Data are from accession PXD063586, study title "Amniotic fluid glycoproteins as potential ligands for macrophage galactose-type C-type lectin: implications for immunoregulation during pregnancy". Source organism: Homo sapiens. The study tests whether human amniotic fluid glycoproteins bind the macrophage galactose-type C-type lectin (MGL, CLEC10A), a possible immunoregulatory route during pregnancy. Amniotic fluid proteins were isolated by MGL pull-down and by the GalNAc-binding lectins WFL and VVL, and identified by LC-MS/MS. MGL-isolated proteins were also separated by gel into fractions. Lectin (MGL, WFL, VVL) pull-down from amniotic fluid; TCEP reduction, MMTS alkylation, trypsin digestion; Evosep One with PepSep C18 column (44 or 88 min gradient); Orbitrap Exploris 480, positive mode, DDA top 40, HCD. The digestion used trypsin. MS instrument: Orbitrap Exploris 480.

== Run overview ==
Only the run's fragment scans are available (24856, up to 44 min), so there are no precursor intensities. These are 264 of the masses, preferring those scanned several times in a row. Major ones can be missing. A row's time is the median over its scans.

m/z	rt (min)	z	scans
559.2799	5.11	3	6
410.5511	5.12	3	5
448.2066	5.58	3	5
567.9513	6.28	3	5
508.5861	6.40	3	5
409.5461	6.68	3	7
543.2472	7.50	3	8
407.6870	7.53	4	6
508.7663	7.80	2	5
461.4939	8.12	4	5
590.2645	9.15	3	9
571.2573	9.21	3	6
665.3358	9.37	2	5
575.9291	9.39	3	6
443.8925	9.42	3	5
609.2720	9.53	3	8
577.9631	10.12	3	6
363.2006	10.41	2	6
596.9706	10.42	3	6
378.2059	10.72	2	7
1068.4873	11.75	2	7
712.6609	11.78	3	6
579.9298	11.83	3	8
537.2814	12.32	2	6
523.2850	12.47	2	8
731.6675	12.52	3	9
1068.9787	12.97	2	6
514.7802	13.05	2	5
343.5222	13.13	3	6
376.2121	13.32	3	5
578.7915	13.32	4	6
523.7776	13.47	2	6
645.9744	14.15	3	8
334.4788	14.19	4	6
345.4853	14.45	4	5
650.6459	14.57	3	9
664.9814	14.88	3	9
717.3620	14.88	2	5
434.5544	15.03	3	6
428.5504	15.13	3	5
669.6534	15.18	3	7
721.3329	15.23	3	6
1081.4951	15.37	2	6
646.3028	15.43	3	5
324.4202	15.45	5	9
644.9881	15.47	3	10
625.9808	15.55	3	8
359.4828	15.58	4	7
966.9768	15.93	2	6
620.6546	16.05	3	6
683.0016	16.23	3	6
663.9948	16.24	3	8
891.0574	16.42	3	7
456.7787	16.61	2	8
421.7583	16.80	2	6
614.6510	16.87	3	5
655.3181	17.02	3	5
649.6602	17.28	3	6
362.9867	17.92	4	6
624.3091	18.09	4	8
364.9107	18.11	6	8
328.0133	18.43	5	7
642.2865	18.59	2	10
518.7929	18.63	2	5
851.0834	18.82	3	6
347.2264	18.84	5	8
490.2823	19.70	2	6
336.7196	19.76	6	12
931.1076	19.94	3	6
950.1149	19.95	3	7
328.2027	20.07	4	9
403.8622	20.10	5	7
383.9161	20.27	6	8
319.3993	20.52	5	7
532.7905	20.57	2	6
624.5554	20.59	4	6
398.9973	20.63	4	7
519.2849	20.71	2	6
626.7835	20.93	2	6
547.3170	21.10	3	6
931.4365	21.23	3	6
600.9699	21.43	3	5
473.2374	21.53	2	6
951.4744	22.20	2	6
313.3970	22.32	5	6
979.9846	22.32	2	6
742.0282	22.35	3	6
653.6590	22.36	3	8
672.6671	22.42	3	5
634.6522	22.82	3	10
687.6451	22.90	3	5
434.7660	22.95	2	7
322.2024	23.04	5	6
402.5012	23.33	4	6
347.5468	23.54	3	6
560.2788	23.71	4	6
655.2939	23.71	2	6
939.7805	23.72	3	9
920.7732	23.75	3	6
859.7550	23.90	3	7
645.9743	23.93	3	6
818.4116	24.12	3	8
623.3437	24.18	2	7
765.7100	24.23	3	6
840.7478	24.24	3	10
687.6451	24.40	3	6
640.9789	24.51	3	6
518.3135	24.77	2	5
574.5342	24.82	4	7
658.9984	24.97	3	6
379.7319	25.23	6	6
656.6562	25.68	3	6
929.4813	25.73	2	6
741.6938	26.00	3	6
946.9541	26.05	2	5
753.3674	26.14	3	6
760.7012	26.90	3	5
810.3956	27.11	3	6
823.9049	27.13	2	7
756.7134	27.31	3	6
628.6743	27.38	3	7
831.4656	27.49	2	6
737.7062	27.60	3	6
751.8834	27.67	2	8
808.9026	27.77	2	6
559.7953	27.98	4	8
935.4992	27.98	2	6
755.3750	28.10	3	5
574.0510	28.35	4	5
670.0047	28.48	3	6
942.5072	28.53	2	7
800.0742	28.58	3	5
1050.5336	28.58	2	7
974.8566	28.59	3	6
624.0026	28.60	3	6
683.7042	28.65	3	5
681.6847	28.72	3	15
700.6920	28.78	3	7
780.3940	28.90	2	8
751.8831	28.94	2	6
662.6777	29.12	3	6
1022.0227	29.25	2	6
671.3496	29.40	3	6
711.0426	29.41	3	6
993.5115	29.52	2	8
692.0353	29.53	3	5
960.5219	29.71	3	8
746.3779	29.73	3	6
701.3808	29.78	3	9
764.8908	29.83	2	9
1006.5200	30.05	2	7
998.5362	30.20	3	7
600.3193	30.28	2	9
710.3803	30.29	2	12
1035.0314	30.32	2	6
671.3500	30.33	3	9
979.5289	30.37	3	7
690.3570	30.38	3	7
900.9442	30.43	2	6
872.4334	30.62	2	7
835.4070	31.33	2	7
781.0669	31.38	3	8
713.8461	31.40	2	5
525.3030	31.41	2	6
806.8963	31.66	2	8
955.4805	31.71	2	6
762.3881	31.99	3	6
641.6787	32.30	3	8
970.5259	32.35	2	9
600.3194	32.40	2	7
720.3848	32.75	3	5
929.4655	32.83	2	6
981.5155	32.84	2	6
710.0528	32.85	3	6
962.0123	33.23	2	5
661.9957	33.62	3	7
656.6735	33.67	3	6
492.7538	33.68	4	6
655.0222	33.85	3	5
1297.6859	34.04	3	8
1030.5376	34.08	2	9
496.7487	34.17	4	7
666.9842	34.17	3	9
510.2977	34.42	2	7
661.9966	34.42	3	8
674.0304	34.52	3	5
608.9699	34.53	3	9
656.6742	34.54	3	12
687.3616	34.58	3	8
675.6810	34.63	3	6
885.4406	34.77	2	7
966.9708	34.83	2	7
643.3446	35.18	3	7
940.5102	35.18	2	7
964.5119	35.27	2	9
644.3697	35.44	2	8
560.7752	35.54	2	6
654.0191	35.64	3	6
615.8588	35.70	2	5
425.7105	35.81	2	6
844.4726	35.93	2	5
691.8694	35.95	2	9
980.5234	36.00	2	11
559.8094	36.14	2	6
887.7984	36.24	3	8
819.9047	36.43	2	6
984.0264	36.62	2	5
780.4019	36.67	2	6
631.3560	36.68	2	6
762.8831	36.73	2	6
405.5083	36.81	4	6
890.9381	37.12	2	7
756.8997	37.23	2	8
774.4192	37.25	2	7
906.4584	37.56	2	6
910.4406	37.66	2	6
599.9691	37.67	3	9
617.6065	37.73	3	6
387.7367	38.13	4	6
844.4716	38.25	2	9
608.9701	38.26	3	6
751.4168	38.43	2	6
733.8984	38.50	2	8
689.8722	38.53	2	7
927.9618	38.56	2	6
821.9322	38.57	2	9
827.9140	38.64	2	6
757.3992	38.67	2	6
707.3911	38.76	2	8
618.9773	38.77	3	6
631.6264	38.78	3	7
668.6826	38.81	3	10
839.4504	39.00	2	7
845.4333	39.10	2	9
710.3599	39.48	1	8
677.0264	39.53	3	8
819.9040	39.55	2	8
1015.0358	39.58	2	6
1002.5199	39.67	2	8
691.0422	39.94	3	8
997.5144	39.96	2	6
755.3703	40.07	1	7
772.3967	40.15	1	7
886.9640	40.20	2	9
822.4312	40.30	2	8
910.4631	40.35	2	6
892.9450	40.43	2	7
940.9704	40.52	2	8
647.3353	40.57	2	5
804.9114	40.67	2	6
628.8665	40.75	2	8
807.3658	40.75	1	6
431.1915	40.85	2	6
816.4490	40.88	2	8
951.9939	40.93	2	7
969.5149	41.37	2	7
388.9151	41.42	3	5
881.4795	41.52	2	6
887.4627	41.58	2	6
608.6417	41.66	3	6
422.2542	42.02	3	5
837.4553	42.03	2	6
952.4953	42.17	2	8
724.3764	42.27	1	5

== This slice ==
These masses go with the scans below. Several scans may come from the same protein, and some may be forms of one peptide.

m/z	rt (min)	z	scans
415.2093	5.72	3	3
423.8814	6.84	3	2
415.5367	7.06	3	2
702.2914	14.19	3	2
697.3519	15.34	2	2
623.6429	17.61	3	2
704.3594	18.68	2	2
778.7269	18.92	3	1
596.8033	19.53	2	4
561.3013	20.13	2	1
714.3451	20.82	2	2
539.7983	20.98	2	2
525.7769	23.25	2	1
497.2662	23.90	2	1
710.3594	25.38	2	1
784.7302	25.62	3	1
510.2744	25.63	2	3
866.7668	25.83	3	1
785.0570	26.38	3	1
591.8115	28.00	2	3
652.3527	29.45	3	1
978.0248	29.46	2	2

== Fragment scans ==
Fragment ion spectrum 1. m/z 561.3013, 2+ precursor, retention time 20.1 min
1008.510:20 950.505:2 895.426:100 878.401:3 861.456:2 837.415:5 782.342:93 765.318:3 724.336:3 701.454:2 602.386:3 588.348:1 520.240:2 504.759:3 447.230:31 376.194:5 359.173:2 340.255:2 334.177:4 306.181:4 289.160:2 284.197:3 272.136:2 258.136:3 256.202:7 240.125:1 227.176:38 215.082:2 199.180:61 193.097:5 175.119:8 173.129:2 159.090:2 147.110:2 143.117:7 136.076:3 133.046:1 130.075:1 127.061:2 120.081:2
Peak annotations:
m/z 175.119: y1 +R
m/z 289.160: y2 +N
m/z 376.194: y3 +S
m/z 447.230: y4 +A
m/z 782.342: y6 +YD(cam)
m/z 895.426: y7 +I
m/z 1008.510: y8 +L
m/z 504.759: y8²⁺
m/z 227.176: b2 +LL
m/z 272.136: y2-NH3
m/z 765.318: y6-NH3
m/z 878.401: y7-NH3
m/z 199.180: a2
m/z 520.240: IYD(cam)A internal
m/z 136.076: immonium Y
Ranked matches: {"LLIYD(cam)ASNR": 0.75}

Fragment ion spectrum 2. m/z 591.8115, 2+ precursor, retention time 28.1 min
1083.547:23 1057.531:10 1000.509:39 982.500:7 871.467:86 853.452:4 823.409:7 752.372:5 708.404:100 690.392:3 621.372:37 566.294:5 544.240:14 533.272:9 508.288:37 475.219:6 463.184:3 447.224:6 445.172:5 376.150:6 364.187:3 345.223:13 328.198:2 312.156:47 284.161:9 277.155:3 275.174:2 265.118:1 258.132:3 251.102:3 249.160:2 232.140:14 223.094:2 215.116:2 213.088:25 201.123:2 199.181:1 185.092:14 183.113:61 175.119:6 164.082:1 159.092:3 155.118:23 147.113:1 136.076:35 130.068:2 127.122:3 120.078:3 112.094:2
Peak annotations:
m/z 175.119: y1 +R
m/z 232.140: y2 +G
m/z 345.223: y3 +I
m/z 508.288: y4 +Y
m/z 621.372: y5 +L
m/z 708.404: y6 +S
m/z 871.467: y7 +Y
m/z 1000.509: y8 +E
m/z 1057.531: y9 +G
m/z 183.113: b2 +(+26)-VG
m/z 312.156: b3 +E
m/z 475.219: b4 +Y
m/z 215.116: y2-NH3
m/z 328.198: y3-NH3
m/z 690.392: y6-H2O
m/z 853.452: y7-H2O
m/z 982.500: y8-H2O
m/z 544.240: b5-H2O
m/z 155.118: a2
m/z 284.161: a3
m/z 447.224: a4
m/z 201.123: SL internal
m/z 249.160: LY-CO internal
m/z 251.102: YS internal
m/z 277.155: LY internal
m/z 364.187: YSL internal
m/z 136.076: immonium Y
Ranked matches: {"(+26)-VGEYSLYIGR": 0.85}

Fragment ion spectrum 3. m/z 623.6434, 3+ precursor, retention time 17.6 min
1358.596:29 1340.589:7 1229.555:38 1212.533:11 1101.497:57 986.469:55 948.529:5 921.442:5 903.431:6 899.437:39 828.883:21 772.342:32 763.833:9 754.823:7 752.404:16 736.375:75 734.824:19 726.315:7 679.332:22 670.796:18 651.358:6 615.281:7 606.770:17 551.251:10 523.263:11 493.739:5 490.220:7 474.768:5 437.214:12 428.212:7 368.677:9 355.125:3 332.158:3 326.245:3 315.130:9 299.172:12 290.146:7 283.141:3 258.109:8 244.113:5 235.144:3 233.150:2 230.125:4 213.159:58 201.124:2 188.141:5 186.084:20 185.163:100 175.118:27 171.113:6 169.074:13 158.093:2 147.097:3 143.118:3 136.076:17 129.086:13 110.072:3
Peak annotations:
m/z 175.118: y1 +R
m/z 290.146: y2 +D
m/z 437.214: y3 +F
m/z 736.375: y6 +GGK(cam)
m/z 899.437: y7 +Y
m/z 986.469: y8 +S
m/z 493.739: y8²⁺
m/z 1101.497: y9 +D
m/z 551.251: y9²⁺
m/z 1229.555: y10 +Q
m/z 615.281: y10²⁺
m/z 1358.596: y11 +E
m/z 772.342: y13²⁺ +GQ
m/z 828.883: y14²⁺ +L
m/z 213.159: b2 +IV
m/z 326.245: b3 +L
m/z 158.093: y1-NH3
m/z 1212.533: y10-NH3
m/z 606.770: y10-NH3²⁺
m/z 1340.589: y11-H2O
m/z 670.796: y11-H2O²⁺
m/z 734.824: y12-H2O²⁺
m/z 763.833: y13-NH3²⁺
m/z 185.163: a2
m/z 143.118: LG-CO internal
m/z 171.113: LG internal
m/z 258.109: QE internal
m/z 299.172: LGQ internal
m/z 315.130: GQE internal
m/z 428.212: LGQE internal
m/z 136.076: immonium Y
Ranked matches: {"IVLGQEQDSYGGK(cam)FDR": 0.70}

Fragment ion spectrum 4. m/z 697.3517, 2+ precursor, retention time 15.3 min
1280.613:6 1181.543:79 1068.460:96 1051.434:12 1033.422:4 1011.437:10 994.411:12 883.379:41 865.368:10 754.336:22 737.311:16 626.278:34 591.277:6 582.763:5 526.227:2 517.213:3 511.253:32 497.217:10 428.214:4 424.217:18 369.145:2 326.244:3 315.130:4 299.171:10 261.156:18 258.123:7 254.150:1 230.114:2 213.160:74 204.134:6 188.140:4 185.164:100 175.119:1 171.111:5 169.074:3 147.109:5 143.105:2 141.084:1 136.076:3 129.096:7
Peak annotations:
m/z 204.134: y2 +GK
m/z 261.156: y3 +G
m/z 424.217: y4 +Y
m/z 511.253: y5 +S
m/z 626.278: y6 +D
m/z 754.336: y7 +Q
m/z 883.379: y8 +E
m/z 1011.437: y9 +Q
m/z 1068.460: y10 +G
m/z 1181.543: y11 +L
m/z 591.277: y11²⁺
m/z 1280.613: y12 +V
m/z 213.160: b2 +IV
m/z 326.244: b3 +L
m/z 737.311: y7-NH3
m/z 865.368: y8-H2O
m/z 994.411: y9-NH3
m/z 497.217: y9-H2O²⁺
m/z 1051.434: y10-NH3
m/z 582.763: y11-NH3²⁺
m/z 185.164: a2
m/z 299.171: LGQ internal
m/z 315.130: GQE internal
m/z 428.214: LGQE internal
m/z 136.076: immonium Y
Ranked matches: {"IVLGQEQDSYGGK": 0.99}

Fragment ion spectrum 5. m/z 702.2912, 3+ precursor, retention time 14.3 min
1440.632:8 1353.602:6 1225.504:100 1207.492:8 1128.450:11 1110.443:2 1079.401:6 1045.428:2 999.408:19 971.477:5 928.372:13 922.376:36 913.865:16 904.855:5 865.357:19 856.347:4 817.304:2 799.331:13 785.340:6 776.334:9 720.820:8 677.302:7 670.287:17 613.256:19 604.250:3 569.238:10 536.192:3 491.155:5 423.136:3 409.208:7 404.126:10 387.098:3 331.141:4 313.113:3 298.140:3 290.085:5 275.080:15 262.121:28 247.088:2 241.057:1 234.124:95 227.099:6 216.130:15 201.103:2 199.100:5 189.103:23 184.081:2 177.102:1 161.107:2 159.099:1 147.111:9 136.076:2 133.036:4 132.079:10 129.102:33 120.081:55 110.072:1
Peak annotations:
m/z 147.111: y1 +K
m/z 409.208: y3 +FD
m/z 569.238: y4 +C(cam)
m/z 670.287: y5 +T
m/z 799.331: y6 +E
m/z 928.372: y7 +E
m/z 999.408: y8 +A
m/z 1128.450: y9 +E
m/z 1225.504: y10 +P
m/z 613.256: y10²⁺
m/z 1353.602: y11 +K
m/z 677.302: y11²⁺
m/z 1440.632: y12 +S
m/z 720.820: y12²⁺
m/z 785.340: y13²⁺ +E
m/z 865.357: y14²⁺ +C(cam)
m/z 262.121: b2 +(cam)-GF
m/z 536.192: b4 +NC(cam)
m/z 129.102: y1-H2O
m/z 1110.443: y9-H2O
m/z 1207.492: y10-H2O
m/z 604.250: y10-H2O²⁺
m/z 776.334: y13-H2O²⁺
m/z 856.347: y14-H2O²⁺
m/z 234.124: a2
m/z 247.088: NC(cam)-CO internal
m/z 275.080: NC(cam) internal
m/z 298.140: PEA internal
m/z 404.126: NC(cam)E internal
m/z 423.136: C(cam)FD internal
m/z 491.155: NC(cam)ES internal
m/z 120.081: immonium F
Ranked matches: {"(cam)-GFNC(cam)ESKPEAEETC(cam)FDK": 0.60}

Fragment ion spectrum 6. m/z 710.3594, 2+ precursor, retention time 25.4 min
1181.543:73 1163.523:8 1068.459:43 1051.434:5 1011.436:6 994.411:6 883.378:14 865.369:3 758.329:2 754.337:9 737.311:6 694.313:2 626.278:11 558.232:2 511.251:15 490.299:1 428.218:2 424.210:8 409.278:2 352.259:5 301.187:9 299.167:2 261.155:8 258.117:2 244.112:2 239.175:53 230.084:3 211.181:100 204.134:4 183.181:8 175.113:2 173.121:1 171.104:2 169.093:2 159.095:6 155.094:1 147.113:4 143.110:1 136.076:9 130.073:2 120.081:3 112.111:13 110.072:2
Compared with scan 4, the neutral mass is about 26.02 Da heavier. The peaks in common include that scan's y3, y5, y6, y7, y8, y9, y10 and y11. Shifted by that mass: scan 4's b2 to 239.175, b3 to 352.259.
Peak annotations:
m/z 147.113: y1 +K
m/z 204.134: y2 +G
m/z 261.155: y3 +G
m/z 511.251: y5 +SY
m/z 626.278: y6 +D
m/z 754.337: y7 +Q
m/z 883.378: y8 +E
m/z 1011.436: y9 +Q
m/z 1068.459: y10 +G
m/z 1181.543: y11 +L
m/z 239.175: b2 +(+26)-IV
m/z 352.259: b3 +L
m/z 409.278: b4 +G
m/z 737.311: y7-NH3
m/z 865.369: y8-H2O
m/z 994.411: y9-NH3
m/z 1051.434: y10-NH3
m/z 1163.523: y11-H2O
m/z 112.111: a1
m/z 211.181: a2
m/z 136.076: immonium Y
Ranked matches: {"(+26)-IVLGQEQDSYGGK": 0.75}

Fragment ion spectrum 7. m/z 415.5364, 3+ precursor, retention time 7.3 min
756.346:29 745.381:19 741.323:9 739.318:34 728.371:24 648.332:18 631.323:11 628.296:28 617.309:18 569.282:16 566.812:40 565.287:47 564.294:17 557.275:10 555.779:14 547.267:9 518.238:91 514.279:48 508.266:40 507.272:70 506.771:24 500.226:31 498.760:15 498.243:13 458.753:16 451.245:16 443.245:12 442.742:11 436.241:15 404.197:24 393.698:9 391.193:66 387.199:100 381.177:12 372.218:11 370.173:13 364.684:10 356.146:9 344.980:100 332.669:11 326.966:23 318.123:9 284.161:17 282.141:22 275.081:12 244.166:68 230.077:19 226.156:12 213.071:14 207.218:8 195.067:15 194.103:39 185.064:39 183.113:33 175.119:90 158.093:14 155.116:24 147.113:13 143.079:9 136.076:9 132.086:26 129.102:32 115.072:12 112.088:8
Peak annotations:
m/z 175.119: y1 +R
m/z 391.193: y3 +SE
m/z 648.332: y6 +SGI
m/z 745.381: y7 +P
m/z 451.245: y8²⁺ +R
m/z 508.266: y9²⁺ +N
m/z 565.287: y10²⁺ +N
m/z 230.077: b2 +N(deam)N
m/z 500.226: b4 +NR
m/z 741.323: b7 +PSG
m/z 158.093: y1-NH3
m/z 364.684: y7-NH3²⁺
m/z 112.088: immonium R-NH3
Ranked matches: {"N(deam)NNRPSGISER": 0.90, "NN(deam)NRPSGISER": 0.05}

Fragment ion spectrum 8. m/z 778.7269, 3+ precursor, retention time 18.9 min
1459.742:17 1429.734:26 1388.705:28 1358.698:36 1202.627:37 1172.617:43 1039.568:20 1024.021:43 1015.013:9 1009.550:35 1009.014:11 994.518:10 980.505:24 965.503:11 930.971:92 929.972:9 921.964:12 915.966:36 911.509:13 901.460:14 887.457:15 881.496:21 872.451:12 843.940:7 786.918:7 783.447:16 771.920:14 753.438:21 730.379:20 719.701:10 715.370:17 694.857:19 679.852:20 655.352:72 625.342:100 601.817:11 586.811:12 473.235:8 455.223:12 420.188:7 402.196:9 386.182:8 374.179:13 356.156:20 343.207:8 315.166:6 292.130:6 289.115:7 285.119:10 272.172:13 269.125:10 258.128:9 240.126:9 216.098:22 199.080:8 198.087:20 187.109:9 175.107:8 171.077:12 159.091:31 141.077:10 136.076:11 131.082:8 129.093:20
Peak annotations:
m/z 272.172: y2 +PR
m/z 343.207: y3 +A
m/z 625.342: y6 +PGQ
m/z 753.438: y7 +K
m/z 881.496: y8 +Q
m/z 1009.550: y9 +Q
m/z 1172.617: y10 +Y
m/z 586.811: y10²⁺
m/z 1358.698: y11 +W
m/z 679.852: y11²⁺
m/z 1429.734: y12 +A
m/z 715.370: y12²⁺
m/z 473.235: b5
m/z 269.125: b3-H2O
m/z 356.156: b4-H2O
m/z 455.223: b5-H2O
m/z 131.082: a2
m/z 315.166: QSV internal
m/z 402.196: SQSV internal
m/z 420.188: YQQ internal
m/z 136.076: immonium Y
m/z 159.091: immonium W
Ranked matches: {"ASQSVS(-h2o)SYLAWYQQKPGQAPR": 0.40, "ASQSVSS(-h2o)YLAWYQQKPGQAPR": 0.40}

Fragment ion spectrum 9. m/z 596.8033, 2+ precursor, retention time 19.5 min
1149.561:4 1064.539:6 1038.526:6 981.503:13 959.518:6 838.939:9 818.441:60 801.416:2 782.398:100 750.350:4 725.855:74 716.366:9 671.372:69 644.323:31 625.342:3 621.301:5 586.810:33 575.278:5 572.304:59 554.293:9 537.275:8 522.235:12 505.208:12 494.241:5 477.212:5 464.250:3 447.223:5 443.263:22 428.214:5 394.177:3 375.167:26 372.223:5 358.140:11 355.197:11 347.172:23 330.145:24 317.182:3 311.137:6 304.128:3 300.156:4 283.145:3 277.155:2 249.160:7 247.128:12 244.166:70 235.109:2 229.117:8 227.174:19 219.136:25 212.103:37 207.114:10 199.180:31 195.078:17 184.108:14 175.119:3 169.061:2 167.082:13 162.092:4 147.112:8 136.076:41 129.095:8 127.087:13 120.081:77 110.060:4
Peak annotations:
m/z 147.112: y1 +K
m/z 244.166: y2 +P
m/z 372.223: y3 +Q
m/z 443.263: y4 +A
m/z 572.304: y5 +E
m/z 671.372: y6 +V
m/z 818.441: y7 +F
m/z 981.503: y8 +Y
m/z 1038.526: y9 +G
m/z 212.103: b2 +(+26)-QG
m/z 375.167: b3 +Y
m/z 522.235: b4 +F
m/z 621.301: b5 +V
m/z 750.350: b6 +E
m/z 355.197: y3-NH3
m/z 554.293: y5-H2O
m/z 801.416: y7-NH3
m/z 195.078: b2-NH3
m/z 358.140: b3-NH3
m/z 505.208: b4-NH3
m/z 127.087: a1
m/z 184.108: a2
m/z 347.172: a3
m/z 494.241: a4
m/z 229.117: VE internal
m/z 283.145: YF-CO internal
m/z 300.156: VEA internal
m/z 311.137: YF internal
m/z 428.214: VEAQ internal
m/z 447.223: FVEA internal
m/z 120.081: immonium F
m/z 136.076: immonium Y
Ranked matches: {"(+26)-QGYFVEAQPK": 0.85}

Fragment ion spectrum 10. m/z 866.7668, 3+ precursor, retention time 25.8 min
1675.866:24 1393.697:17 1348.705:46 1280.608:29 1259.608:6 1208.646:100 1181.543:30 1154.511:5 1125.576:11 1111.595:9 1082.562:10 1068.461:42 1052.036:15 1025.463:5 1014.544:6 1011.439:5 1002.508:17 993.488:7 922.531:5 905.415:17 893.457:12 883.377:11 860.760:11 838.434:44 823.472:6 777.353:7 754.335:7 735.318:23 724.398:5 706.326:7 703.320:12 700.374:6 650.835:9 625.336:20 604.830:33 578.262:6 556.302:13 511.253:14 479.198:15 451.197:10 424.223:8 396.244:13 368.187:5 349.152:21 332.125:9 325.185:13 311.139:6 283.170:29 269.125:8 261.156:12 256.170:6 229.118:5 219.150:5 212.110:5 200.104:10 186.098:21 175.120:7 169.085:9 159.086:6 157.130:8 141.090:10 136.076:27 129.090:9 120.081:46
Compared with scan 4, this peptide measures about 1204.59 Da heavier. The peaks in common include scan 4's y4, y5, y7, y8, y9, y10, y11 and y12.
Peak annotations:
m/z 261.156: y3 +GGK
m/z 424.223: y4 +Y
m/z 511.253: y5 +S
m/z 754.335: y7 +QD
m/z 883.377: y8 +E
m/z 1011.439: y9 +Q
m/z 1068.461: y10 +G
m/z 1181.543: y11 +L
m/z 1280.608: y12 +V
m/z 1393.697: y13 +I
m/z 1675.866: y15 +PK(cam)
m/z 838.434: y15²⁺
m/z 1002.508: y18²⁺ +EAQ
m/z 1052.036: y19²⁺ +V
m/z 1125.576: y20²⁺ +F
m/z 349.152: b3 +QGY
m/z 893.457: y16-H2O²⁺
m/z 993.488: y18-H2O²⁺
m/z 332.125: b3-NH3
m/z 479.198: b4-NH3
m/z 578.262: b5-NH3
m/z 706.326: b6-H2O
m/z 777.353: b7-H2O
m/z 905.415: b8-H2O
m/z 650.835: b11-H2O²⁺
m/z 700.374: b12-H2O²⁺
m/z 860.760: precursor-H2O³⁺
m/z 200.104: AQ internal
m/z 229.118: VE internal
m/z 311.139: YF internal
m/z 120.081: immonium F
m/z 136.076: immonium Y
Ranked matches: {"QGYFVEAQPK(cam)IVLGQEQDSYGGK": 0.75}

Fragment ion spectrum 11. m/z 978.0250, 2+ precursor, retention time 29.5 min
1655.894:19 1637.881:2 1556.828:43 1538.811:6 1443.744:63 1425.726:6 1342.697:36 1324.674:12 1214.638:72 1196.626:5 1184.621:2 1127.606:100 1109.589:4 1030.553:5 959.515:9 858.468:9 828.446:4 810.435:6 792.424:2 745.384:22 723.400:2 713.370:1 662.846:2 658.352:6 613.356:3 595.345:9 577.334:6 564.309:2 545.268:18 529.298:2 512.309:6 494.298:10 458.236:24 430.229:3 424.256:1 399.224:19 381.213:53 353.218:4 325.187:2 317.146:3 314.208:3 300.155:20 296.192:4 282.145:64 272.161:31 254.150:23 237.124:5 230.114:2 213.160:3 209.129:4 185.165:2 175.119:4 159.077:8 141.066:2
Peak annotations:
m/z 175.119: y1 +R
m/z 458.236: y4 +PGE
m/z 545.268: y5 +S
m/z 658.352: y6 +L
m/z 745.384: y7 +S
m/z 858.468: y8 +L
m/z 959.515: y9 +T
m/z 1030.553: y10 +A
m/z 1127.606: y11 +P
m/z 564.309: y11²⁺
m/z 1214.638: y12 +S
m/z 1342.697: y13 +Q
m/z 1443.744: y14 +T
m/z 1556.828: y15 +L
m/z 1655.894: y16 +V
m/z 300.155: b3 +GEI
m/z 399.224: b4 +V
m/z 512.309: b5 +L
m/z 613.356: b6 +T
m/z 828.446: b8 +QS
m/z 1109.589: y11-H2O
m/z 1196.626: y12-H2O
m/z 1324.674: y13-H2O
m/z 662.846: y13-H2O²⁺
m/z 1425.726: y14-H2O
m/z 713.370: y14-H2O²⁺
m/z 1538.811: y15-H2O
m/z 1637.881: y16-H2O
m/z 282.145: b3-H2O
m/z 381.213: b4-H2O
m/z 494.298: b5-H2O
m/z 595.345: b6-H2O
m/z 723.400: b7-H2O
m/z 810.435: b8-H2O
m/z 159.077: a2
m/z 272.161: a3
m/z 185.165: IV-CO internal
m/z 213.160: IV internal
m/z 230.114: TQ internal
m/z 314.208: VLT internal
m/z 317.146: TQS internal
m/z 430.229: LTQS internal
Ranked matches: {"GEIVLTQSPATLSLSPGER": 0.95}

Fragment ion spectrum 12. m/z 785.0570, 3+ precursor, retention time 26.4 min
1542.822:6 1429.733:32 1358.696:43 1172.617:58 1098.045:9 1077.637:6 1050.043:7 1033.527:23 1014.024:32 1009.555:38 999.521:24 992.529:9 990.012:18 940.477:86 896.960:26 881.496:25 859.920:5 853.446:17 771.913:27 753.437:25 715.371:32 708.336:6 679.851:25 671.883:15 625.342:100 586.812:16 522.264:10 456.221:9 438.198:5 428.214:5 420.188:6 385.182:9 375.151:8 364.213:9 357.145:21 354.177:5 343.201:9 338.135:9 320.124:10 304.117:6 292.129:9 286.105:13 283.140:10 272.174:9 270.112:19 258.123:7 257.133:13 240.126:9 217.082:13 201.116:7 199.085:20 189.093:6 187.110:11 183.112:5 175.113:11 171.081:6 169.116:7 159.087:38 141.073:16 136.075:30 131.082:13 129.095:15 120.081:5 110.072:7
Peak annotations:
m/z 272.174: y2 +PR
m/z 625.342: y6
m/z 753.437: y7 +K
m/z 881.496: y8 +Q
m/z 1009.555: y9 +Q
m/z 1172.617: y10 +Y
m/z 586.812: y10²⁺
m/z 1358.696: y11 +W
m/z 679.851: y11²⁺
m/z 1429.733: y12 +A
m/z 715.371: y12²⁺
m/z 1542.822: y13 +L
m/z 771.913: y13²⁺
m/z 853.446: y14²⁺ +Y
m/z 896.960: y15²⁺ +S
m/z 940.477: y16²⁺ +S
m/z 990.012: y17²⁺ +V
m/z 1033.527: y18²⁺ +S
m/z 1098.045: y19²⁺ +Q(deam)
m/z 375.151: b4
m/z 992.529: y9-NH3
m/z 131.082: a2
m/z 187.110: SV internal
m/z 217.082: SQ(deam) internal
m/z 258.123: AW internal
m/z 283.140: PGQ internal
m/z 292.129: YQ internal
m/z 320.124: SSY-H2O internal
m/z 338.135: SSY internal
m/z 354.177: PGQA internal
m/z 420.188: YQQ internal
m/z 136.075: immonium Y
Ranked matches: {"ASQ(deam)SVSSYLAWYQQKPGQAPR": 0.98}

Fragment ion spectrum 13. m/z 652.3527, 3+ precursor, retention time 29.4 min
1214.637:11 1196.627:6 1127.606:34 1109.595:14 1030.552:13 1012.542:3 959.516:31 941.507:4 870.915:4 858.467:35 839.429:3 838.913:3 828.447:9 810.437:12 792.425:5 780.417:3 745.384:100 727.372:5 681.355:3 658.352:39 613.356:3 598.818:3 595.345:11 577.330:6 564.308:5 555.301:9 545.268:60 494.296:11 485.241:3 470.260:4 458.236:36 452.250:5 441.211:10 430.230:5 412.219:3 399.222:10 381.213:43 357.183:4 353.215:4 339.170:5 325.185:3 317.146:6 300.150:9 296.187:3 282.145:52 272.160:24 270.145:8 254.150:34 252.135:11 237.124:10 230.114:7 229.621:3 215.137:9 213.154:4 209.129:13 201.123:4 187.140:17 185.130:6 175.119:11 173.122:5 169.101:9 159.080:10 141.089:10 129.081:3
Same neutral mass as scan 11, at another charge and at about the same time. Shared peaks include scan 11's y6, y7, y8, y9, y10, y11, y11²⁺ and y12.
Peak annotations:
m/z 175.119: y1 +R
m/z 458.236: y4 +PGE
m/z 229.621: y4²⁺
m/z 545.268: y5 +S
m/z 658.352: y6 +L
m/z 745.384: y7 +S
m/z 858.467: y8 +L
m/z 959.516: y9 +T
m/z 1030.552: y10 +A
m/z 1127.606: y11 +P
m/z 564.308: y11²⁺
m/z 1214.637: y12 +S
m/z 399.222: b4
m/z 613.356: b6 +LT
m/z 828.447: b8 +QS
m/z 441.211: y4-NH3
m/z 727.372: y7-H2O
m/z 941.507: y9-H2O
m/z 1012.542: y10-H2O
m/z 1109.595: y11-H2O
m/z 555.301: y11-H2O²⁺
m/z 1196.627: y12-H2O
m/z 598.818: y12-H2O²⁺
m/z 282.145: b3-H2O
m/z 381.213: b4-H2O
m/z 494.296: b5-H2O
m/z 595.345: b6-H2O
m/z 810.437: b8-H2O
m/z 272.160: a3
m/z 201.123: LS internal
m/z 230.114: TQ internal
m/z 252.135: PAT-H2O internal
m/z 270.145: PAT internal
m/z 317.146: TQS internal
m/z 430.230: LTQS internal
m/z 470.260: PATLS internal
Ranked matches: {"GEIVLTQSPATLSLSPGER": 0.95}

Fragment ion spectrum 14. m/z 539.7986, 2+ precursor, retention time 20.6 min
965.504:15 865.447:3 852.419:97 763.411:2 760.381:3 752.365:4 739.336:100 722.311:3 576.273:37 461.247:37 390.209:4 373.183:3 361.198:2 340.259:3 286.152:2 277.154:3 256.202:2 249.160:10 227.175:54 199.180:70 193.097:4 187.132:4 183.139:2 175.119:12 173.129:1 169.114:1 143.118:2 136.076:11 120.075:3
Peak annotations:
m/z 390.209: y3 +SNR(me)
m/z 461.247: y4 +A
m/z 576.273: y5 +D
m/z 739.336: y6 +Y
m/z 852.419: y7 +I
m/z 965.504: y8 +L
m/z 227.175: b2 +LL
m/z 340.259: b3 +I
m/z 286.152: y2-NH3
m/z 373.183: y3-NH3
m/z 722.311: y6-NH3
m/z 199.180: a2
m/z 249.160: IY-CO internal
m/z 277.154: IY internal
m/z 136.076: immonium Y
Ranked matches: {"LLIYDASNR(me)": 0.55}

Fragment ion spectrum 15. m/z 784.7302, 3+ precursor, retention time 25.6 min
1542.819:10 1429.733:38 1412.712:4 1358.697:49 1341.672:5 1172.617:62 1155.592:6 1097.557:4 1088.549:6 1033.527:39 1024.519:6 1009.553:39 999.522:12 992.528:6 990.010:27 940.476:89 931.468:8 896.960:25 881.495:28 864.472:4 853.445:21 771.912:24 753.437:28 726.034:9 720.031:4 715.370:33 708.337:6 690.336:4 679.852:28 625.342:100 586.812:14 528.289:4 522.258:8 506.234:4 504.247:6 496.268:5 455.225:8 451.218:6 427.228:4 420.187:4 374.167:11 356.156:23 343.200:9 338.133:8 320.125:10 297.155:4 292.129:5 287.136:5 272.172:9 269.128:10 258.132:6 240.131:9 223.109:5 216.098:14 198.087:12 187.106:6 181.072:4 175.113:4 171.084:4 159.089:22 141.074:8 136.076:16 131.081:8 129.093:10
Compared with scan 12, the neutral mass is about 0.98 Da lighter. Recurring here: that scan's y12²⁺, y13, y13²⁺, y14²⁺, y15²⁺, y16²⁺, y17²⁺ and y18²⁺. Shifted by that mass, divided by the ion's charge: scan 12's b4 to 374.167, y19²⁺ to 1097.557.
Peak annotations:
m/z 272.172: y2 +PR
m/z 528.289: y5 +GQA
m/z 625.342: y6 +P
m/z 753.437: y7 +K
m/z 881.495: y8 +Q
m/z 1009.553: y9 +Q
m/z 1172.617: y10 +Y
m/z 586.812: y10²⁺
m/z 1358.697: y11 +W
m/z 679.852: y11²⁺
m/z 1429.733: y12 +A
m/z 715.370: y12²⁺
m/z 1542.819: y13 +L
m/z 771.912: y13²⁺
m/z 853.445: y14²⁺ +Y
m/z 896.960: y15²⁺ +S
m/z 940.476: y16²⁺ +S
m/z 990.010: y17²⁺ +V
m/z 1033.527: y18²⁺ +S
m/z 1097.557: y19²⁺ +Q
m/z 287.136: b3 +ASQ
m/z 374.167: b4 +S
m/z 864.472: y8-NH3
m/z 992.528: y9-NH3
m/z 1155.592: y10-NH3
m/z 1341.672: y11-NH3
m/z 1412.712: y12-NH3
m/z 931.468: y16-H2O²⁺
m/z 1024.519: y18-H2O²⁺
m/z 1088.549: y19-H2O²⁺
m/z 269.128: b3-H2O
m/z 356.156: b4-H2O
m/z 455.225: b5-H2O
m/z 131.081: a2
m/z 187.106: SV internal
m/z 198.087: SQ-H2O internal
m/z 216.098: SQ internal
m/z 292.129: YQ internal
m/z 297.155: QAP internal
m/z 320.125: SSY-H2O internal
m/z 338.133: SSY internal
m/z 420.187: YQQ internal
m/z 451.218: SSYL internal
m/z 136.076: immonium Y
m/z 159.089: immonium W
Ranked matches: {"ASQSVSSYLAWYQQKPGQAPR": 0.99}

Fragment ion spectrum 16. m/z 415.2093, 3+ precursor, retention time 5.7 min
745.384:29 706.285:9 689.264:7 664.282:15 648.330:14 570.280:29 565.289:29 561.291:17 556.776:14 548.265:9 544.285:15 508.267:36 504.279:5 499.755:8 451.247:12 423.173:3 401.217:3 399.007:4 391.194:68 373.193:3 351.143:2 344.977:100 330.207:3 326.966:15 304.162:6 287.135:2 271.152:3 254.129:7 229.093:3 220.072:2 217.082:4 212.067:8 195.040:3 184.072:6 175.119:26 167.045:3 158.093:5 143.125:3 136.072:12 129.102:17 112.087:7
Relative to scan 7, this peptide measures about 0.98 Da lighter. Shared peaks include scan 7's y1, y3, y6, y7, y8²⁺, y9²⁺ and y10²⁺. Moved by the same mass: that scan's b2 to 229.093.
Peak annotations:
m/z 175.119: y1 +R
m/z 304.162: y2 +E
m/z 391.194: y3 +S
m/z 504.279: y4 +I
m/z 648.330: y6 +SG
m/z 745.384: y7 +P
m/z 373.193: y7²⁺
m/z 451.247: y8²⁺ +R
m/z 508.267: y9²⁺ +N
m/z 565.289: y10²⁺ +N
m/z 229.093: b2 +NN
m/z 158.093: y1-NH3
m/z 287.135: y2-NH3
m/z 499.755: y9-NH3²⁺
m/z 556.776: y10-NH3²⁺
m/z 212.067: b2-NH3
m/z 217.082: SE internal
m/z 271.152: NR internal
m/z 112.087: immonium R-NH3
Ranked matches: {"NNNRPSGISER": 0.99}

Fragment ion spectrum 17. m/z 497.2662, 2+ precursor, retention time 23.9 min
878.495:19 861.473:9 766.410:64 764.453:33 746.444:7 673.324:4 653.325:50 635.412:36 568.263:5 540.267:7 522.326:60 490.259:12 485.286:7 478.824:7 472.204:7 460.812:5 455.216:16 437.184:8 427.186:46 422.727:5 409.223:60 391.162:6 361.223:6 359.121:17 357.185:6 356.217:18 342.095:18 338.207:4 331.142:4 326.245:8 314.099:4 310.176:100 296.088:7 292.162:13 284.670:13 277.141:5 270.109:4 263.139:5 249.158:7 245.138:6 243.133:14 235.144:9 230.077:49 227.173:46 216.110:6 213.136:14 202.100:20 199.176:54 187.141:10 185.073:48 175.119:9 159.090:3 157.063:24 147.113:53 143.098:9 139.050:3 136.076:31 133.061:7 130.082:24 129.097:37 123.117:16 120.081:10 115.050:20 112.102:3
Peak annotations:
m/z 147.113: y1 +K
m/z 310.176: y2 +Y
m/z 522.326: y4 +LV
m/z 635.412: y5 +L
m/z 764.453: y6 +E
m/z 878.495: y7 +N
m/z 230.077: b2 +DN
m/z 359.121: b3 +E
m/z 472.204: b4 +L
m/z 746.444: y6-H2O
m/z 861.473: y7-NH3
m/z 342.095: b3-NH3
m/z 568.263: b5-NH3
m/z 326.245: LLV internal
m/z 338.207: ELL-H2O internal
m/z 356.217: ELL internal
m/z 136.076: immonium Y
Ranked matches: {"DNELLVYK": 0.99}

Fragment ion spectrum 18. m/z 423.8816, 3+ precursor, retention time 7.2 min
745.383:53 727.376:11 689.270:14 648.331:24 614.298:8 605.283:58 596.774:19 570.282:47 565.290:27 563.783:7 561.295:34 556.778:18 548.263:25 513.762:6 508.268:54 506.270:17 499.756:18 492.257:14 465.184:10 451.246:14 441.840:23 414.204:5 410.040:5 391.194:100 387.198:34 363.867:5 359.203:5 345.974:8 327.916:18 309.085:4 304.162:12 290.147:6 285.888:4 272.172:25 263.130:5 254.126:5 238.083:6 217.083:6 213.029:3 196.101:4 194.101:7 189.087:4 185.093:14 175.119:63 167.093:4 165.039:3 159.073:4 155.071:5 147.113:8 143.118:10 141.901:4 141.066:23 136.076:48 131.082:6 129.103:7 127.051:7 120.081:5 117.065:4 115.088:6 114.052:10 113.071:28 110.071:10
Compared with scan 16, the neutral mass is about 26.02 Da heavier. Recurring here: that scan's y1, y2, y3, y6, y7, y8²⁺, y9²⁺ and y10²⁺.
Peak annotations:
m/z 175.119: y1 +R
m/z 304.162: y2 +E
m/z 391.194: y3 +S
m/z 196.101: y3²⁺
m/z 561.295: y5 +GI
m/z 648.331: y6 +S
m/z 745.383: y7 +P
m/z 451.246: y8²⁺ +R
m/z 508.268: y9²⁺ +N
m/z 565.290: y10²⁺ +N
m/z 141.066: b1 +(+26)-N
m/z 263.130: b4²⁺ +NNR
m/z 548.263: b10²⁺
m/z 727.376: y7-H2O
m/z 499.756: y9-NH3²⁺
m/z 556.778: y10-NH3²⁺
m/z 238.083: b2-NH3
m/z 254.126: b4-H2O²⁺
m/z 605.283: b5-NH3
m/z 113.071: a1
m/z 185.093: PS internal
m/z 189.087: SE-CO internal
m/z 217.083: SE internal
Ranked matches: {"(+26)-NNNRPSGISER": 0.90}

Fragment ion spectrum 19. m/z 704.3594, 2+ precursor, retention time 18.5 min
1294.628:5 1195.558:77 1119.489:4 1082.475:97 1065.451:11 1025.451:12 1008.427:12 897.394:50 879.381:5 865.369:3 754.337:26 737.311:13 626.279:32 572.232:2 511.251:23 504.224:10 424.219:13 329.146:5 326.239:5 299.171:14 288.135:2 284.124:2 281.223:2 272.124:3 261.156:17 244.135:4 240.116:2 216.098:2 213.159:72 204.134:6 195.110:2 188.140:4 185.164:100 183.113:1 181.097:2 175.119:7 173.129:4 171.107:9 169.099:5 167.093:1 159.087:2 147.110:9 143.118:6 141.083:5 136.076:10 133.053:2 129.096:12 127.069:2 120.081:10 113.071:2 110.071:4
Compared with scan 4, this peptide measures about 14.02 Da heavier. The peaks in common include that scan's b2, y2, y3, y4, y5, y6 and y7. Moved by the same mass: scan 4's y8 to 897.394, y9 to 1025.451, y10 to 1082.475, y11 to 1195.558, y12 to 1294.628.
Peak annotations:
m/z 204.134: y2 +GK
m/z 261.156: y3 +G
m/z 424.219: y4 +Y
m/z 511.251: y5 +S
m/z 626.279: y6 +D
m/z 754.337: y7 +Q
m/z 897.394: y8 +E(me)
m/z 1025.451: y9 +Q
m/z 1082.475: y10 +G
m/z 1195.558: y11 +L
m/z 1294.628: y12 +V
m/z 213.159: b2 +IV
m/z 737.311: y7-NH3
m/z 879.381: y8-H2O
m/z 1008.427: y9-NH3
m/z 504.224: y9-H2O²⁺
m/z 1065.451: y10-NH3
m/z 185.164: a2
m/z 272.124: QE(me) internal
m/z 299.171: LGQ internal
m/z 329.146: GQE(me) internal
m/z 136.076: immonium Y
Ranked matches: {"IVLGQE(me)QDSYGGK": 0.90}

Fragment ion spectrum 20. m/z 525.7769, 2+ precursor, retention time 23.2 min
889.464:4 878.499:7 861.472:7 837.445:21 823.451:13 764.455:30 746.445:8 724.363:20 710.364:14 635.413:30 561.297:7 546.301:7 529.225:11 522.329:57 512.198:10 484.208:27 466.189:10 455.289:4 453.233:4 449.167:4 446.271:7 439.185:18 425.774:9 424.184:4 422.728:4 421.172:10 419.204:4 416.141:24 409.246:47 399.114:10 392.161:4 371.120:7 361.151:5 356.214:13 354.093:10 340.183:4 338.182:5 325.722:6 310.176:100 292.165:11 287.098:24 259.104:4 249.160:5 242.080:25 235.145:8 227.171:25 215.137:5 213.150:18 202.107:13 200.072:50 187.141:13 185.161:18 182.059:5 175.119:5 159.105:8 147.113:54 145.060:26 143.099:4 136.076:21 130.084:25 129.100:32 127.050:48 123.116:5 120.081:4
Against scan 17, this peptide measures about 57.02 Da heavier. The peaks in common include that scan's y1, y2, y4, y5, y6 and y7. Moved by the same mass: that scan's b2 to 287.098, b3 to 416.141, b4 to 529.225.
Peak annotations:
m/z 147.113: y1 +K
m/z 310.176: y2 +Y
m/z 409.246: y3 +V
m/z 522.329: y4 +L
m/z 635.413: y5 +L
m/z 764.455: y6 +E
m/z 878.499: y7 +N
m/z 287.098: b2 +(cam)-DN
m/z 416.141: b3 +E
m/z 529.225: b4 +L
m/z 130.084: y1-NH3
m/z 292.165: y2-H2O
m/z 746.445: y6-H2O
m/z 861.472: y7-NH3
m/z 399.114: b3-NH3
m/z 512.198: b4-NH3
m/z 145.060: a1
m/z 259.104: a2
m/z 455.289: ELLV internal
m/z 136.076: immonium Y
Ranked matches: {"(cam)-DNELLVYK": 0.80, "D(cam)NELLVYK": 0.10}

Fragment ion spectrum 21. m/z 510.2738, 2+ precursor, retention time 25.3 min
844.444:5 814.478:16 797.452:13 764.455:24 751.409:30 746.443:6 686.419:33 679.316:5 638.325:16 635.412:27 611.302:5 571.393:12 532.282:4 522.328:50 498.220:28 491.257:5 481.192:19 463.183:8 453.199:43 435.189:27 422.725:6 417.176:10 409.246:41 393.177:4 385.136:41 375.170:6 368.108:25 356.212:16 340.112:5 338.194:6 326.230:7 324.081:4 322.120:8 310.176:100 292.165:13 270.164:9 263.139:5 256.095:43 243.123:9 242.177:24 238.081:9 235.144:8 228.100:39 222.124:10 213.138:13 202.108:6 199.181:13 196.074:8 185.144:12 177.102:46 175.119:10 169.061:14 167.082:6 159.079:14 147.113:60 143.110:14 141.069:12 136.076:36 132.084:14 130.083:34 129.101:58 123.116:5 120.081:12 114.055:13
Relative to scan 17, the neutral mass is about 26.02 Da heavier. Shared peaks include scan 17's y1, y2, y4, y5 and y6. Moved by the same mass: that scan's b2 to 256.095, b3 to 385.136, b4 to 498.220.
Peak annotations:
m/z 147.113: y1 +K
m/z 310.176: y2 +Y
m/z 409.246: y3 +V
m/z 522.328: y4 +L
m/z 635.412: y5 +L
m/z 764.455: y6 +E
m/z 256.095: b2 +(+26)-DN
m/z 385.136: b3 +E
m/z 498.220: b4 +L
m/z 611.302: b5 +L
m/z 129.101: y1-H2O
m/z 292.165: y2-H2O
m/z 746.443: y6-H2O
m/z 238.081: b2-H2O
m/z 368.108: b3-NH3
m/z 481.192: b4-NH3
m/z 114.055: a1
m/z 228.100: a2
m/z 235.144: VY-CO internal
m/z 263.139: VY internal
m/z 136.076: immonium Y
Ranked matches: {"(+26)-DNELLVYK": 0.85}

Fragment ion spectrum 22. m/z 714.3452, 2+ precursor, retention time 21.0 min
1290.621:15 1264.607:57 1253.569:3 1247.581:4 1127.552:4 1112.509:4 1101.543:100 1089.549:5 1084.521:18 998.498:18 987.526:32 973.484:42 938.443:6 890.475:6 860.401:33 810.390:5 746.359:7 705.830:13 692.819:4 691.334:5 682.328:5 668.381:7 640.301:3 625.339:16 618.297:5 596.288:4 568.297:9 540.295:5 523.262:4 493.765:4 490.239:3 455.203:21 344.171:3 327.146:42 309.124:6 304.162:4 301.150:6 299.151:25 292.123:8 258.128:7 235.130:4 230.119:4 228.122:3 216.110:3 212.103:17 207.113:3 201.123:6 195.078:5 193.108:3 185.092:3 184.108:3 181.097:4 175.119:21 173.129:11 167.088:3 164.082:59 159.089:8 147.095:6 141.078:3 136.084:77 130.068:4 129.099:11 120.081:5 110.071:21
Peak annotations:
m/z 175.119: y1 +R
m/z 304.162: y2 +E
m/z 490.239: y3 +W
m/z 618.297: y4 +Q
m/z 746.359: y5 +Q
m/z 860.401: y6 +N
m/z 973.484: y7 +I
m/z 1101.543: y8 +Q
m/z 1264.607: y9 +Y
m/z 164.082: b1 +(+26)-H
m/z 327.146: b2 +Y
m/z 455.203: b3 +Q
m/z 682.328: b5 +IN
m/z 810.390: b6 +Q
m/z 938.443: b7 +Q
m/z 1253.569: b9 +WE
m/z 1084.521: y8-NH3
m/z 1247.581: y9-NH3
m/z 299.151: a2
m/z 705.830: precursor-NH3²⁺
m/z 110.071: immonium H
m/z 159.089: immonium W
Ranked matches: {"(+26)-HYQINQQWER": 0.80}

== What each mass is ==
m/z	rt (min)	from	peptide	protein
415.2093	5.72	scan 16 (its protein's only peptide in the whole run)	NNNRPSGISER	IGLV10-54 (rests on one peptide)
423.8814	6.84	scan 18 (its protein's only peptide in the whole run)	(+26)-NNNRPSGISER	IGLV10-54 (rests on one peptide)
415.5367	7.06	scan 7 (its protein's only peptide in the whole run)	N(deam)NNRPSGISER (site uncertain)	IGLV10-54 (rests on one peptide)
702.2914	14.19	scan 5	(cam)-GFNC(cam)ESKPEAEETC(cam)FDK (uncertain)	FN1, if the peptide is right
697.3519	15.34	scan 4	IVLGQEQDSYGGK	APCS
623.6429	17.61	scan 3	IVLGQEQDSYGGK(cam)FDR (uncertain)	APCS, if the peptide is right
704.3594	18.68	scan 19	IVLGQE(me)QDSYGGK	APCS
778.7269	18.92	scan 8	ASQSVS(-h2o)SYLAWYQQKPGQAPR (only a guess)	IGKV3D-11 (or a close relative), if the peptide is right
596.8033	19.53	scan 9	(+26)-QGYFVEAQPK	APCS
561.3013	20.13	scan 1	LLIYD(cam)ASNR (uncertain)	IGKV3D-11 (or a close relative), if the peptide is right
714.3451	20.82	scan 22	(+26)-HYQINQQWER (uncertain)	FN1, if the peptide is right
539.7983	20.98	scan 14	LLIYDASNR(me) (uncertain)	IGKV3D-11 (or a close relative), if the peptide is right
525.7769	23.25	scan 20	(cam)-DNELLVYK (site uncertain)	APCS
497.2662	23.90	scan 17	DNELLVYK	APCS
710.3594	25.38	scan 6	(+26)-IVLGQEQDSYGGK (uncertain)	APCS, if the peptide is right
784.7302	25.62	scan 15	ASQSVSSYLAWYQQKPGQAPR	IGKV3D-11 (or a close relative)
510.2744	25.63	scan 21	(+26)-DNELLVYK	APCS
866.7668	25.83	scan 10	QGYFVEAQPK(cam)IVLGQEQDSYGGK (uncertain)	APCS, if the peptide is right
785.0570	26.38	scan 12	ASQ(deam)SVSSYLAWYQQKPGQAPR	IGKV3D-11 (or a close relative)
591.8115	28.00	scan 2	(+26)-VGEYSLYIGR	APCS
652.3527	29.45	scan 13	GEIVLTQSPATLSLSPGER	IGKV3D-11 (or a close relative)
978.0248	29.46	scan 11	GEIVLTQSPATLSLSPGER	IGKV3D-11 (or a close relative)

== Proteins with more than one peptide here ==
- Scans 2, 4, 9, 17, 19, 20 and 21: 4 peptides of Serum amyloid P-component (APCS, P02743). These scans cover residues 77-84, 87-96 and 140-162 of its 223 residues. Scans 3, 6 and 10 may belong here too.
- Scans 11, 12, 13 and 15: 2 peptides of Immunoglobulin kappa variable 3D-11 (IGKV3D-11, A0A0A0MRZ8). These scans cover residues 20-38 and 45-65 of its 115 residues. Each could also come from a close relative. Scans 1, 8 and 14 may belong here too.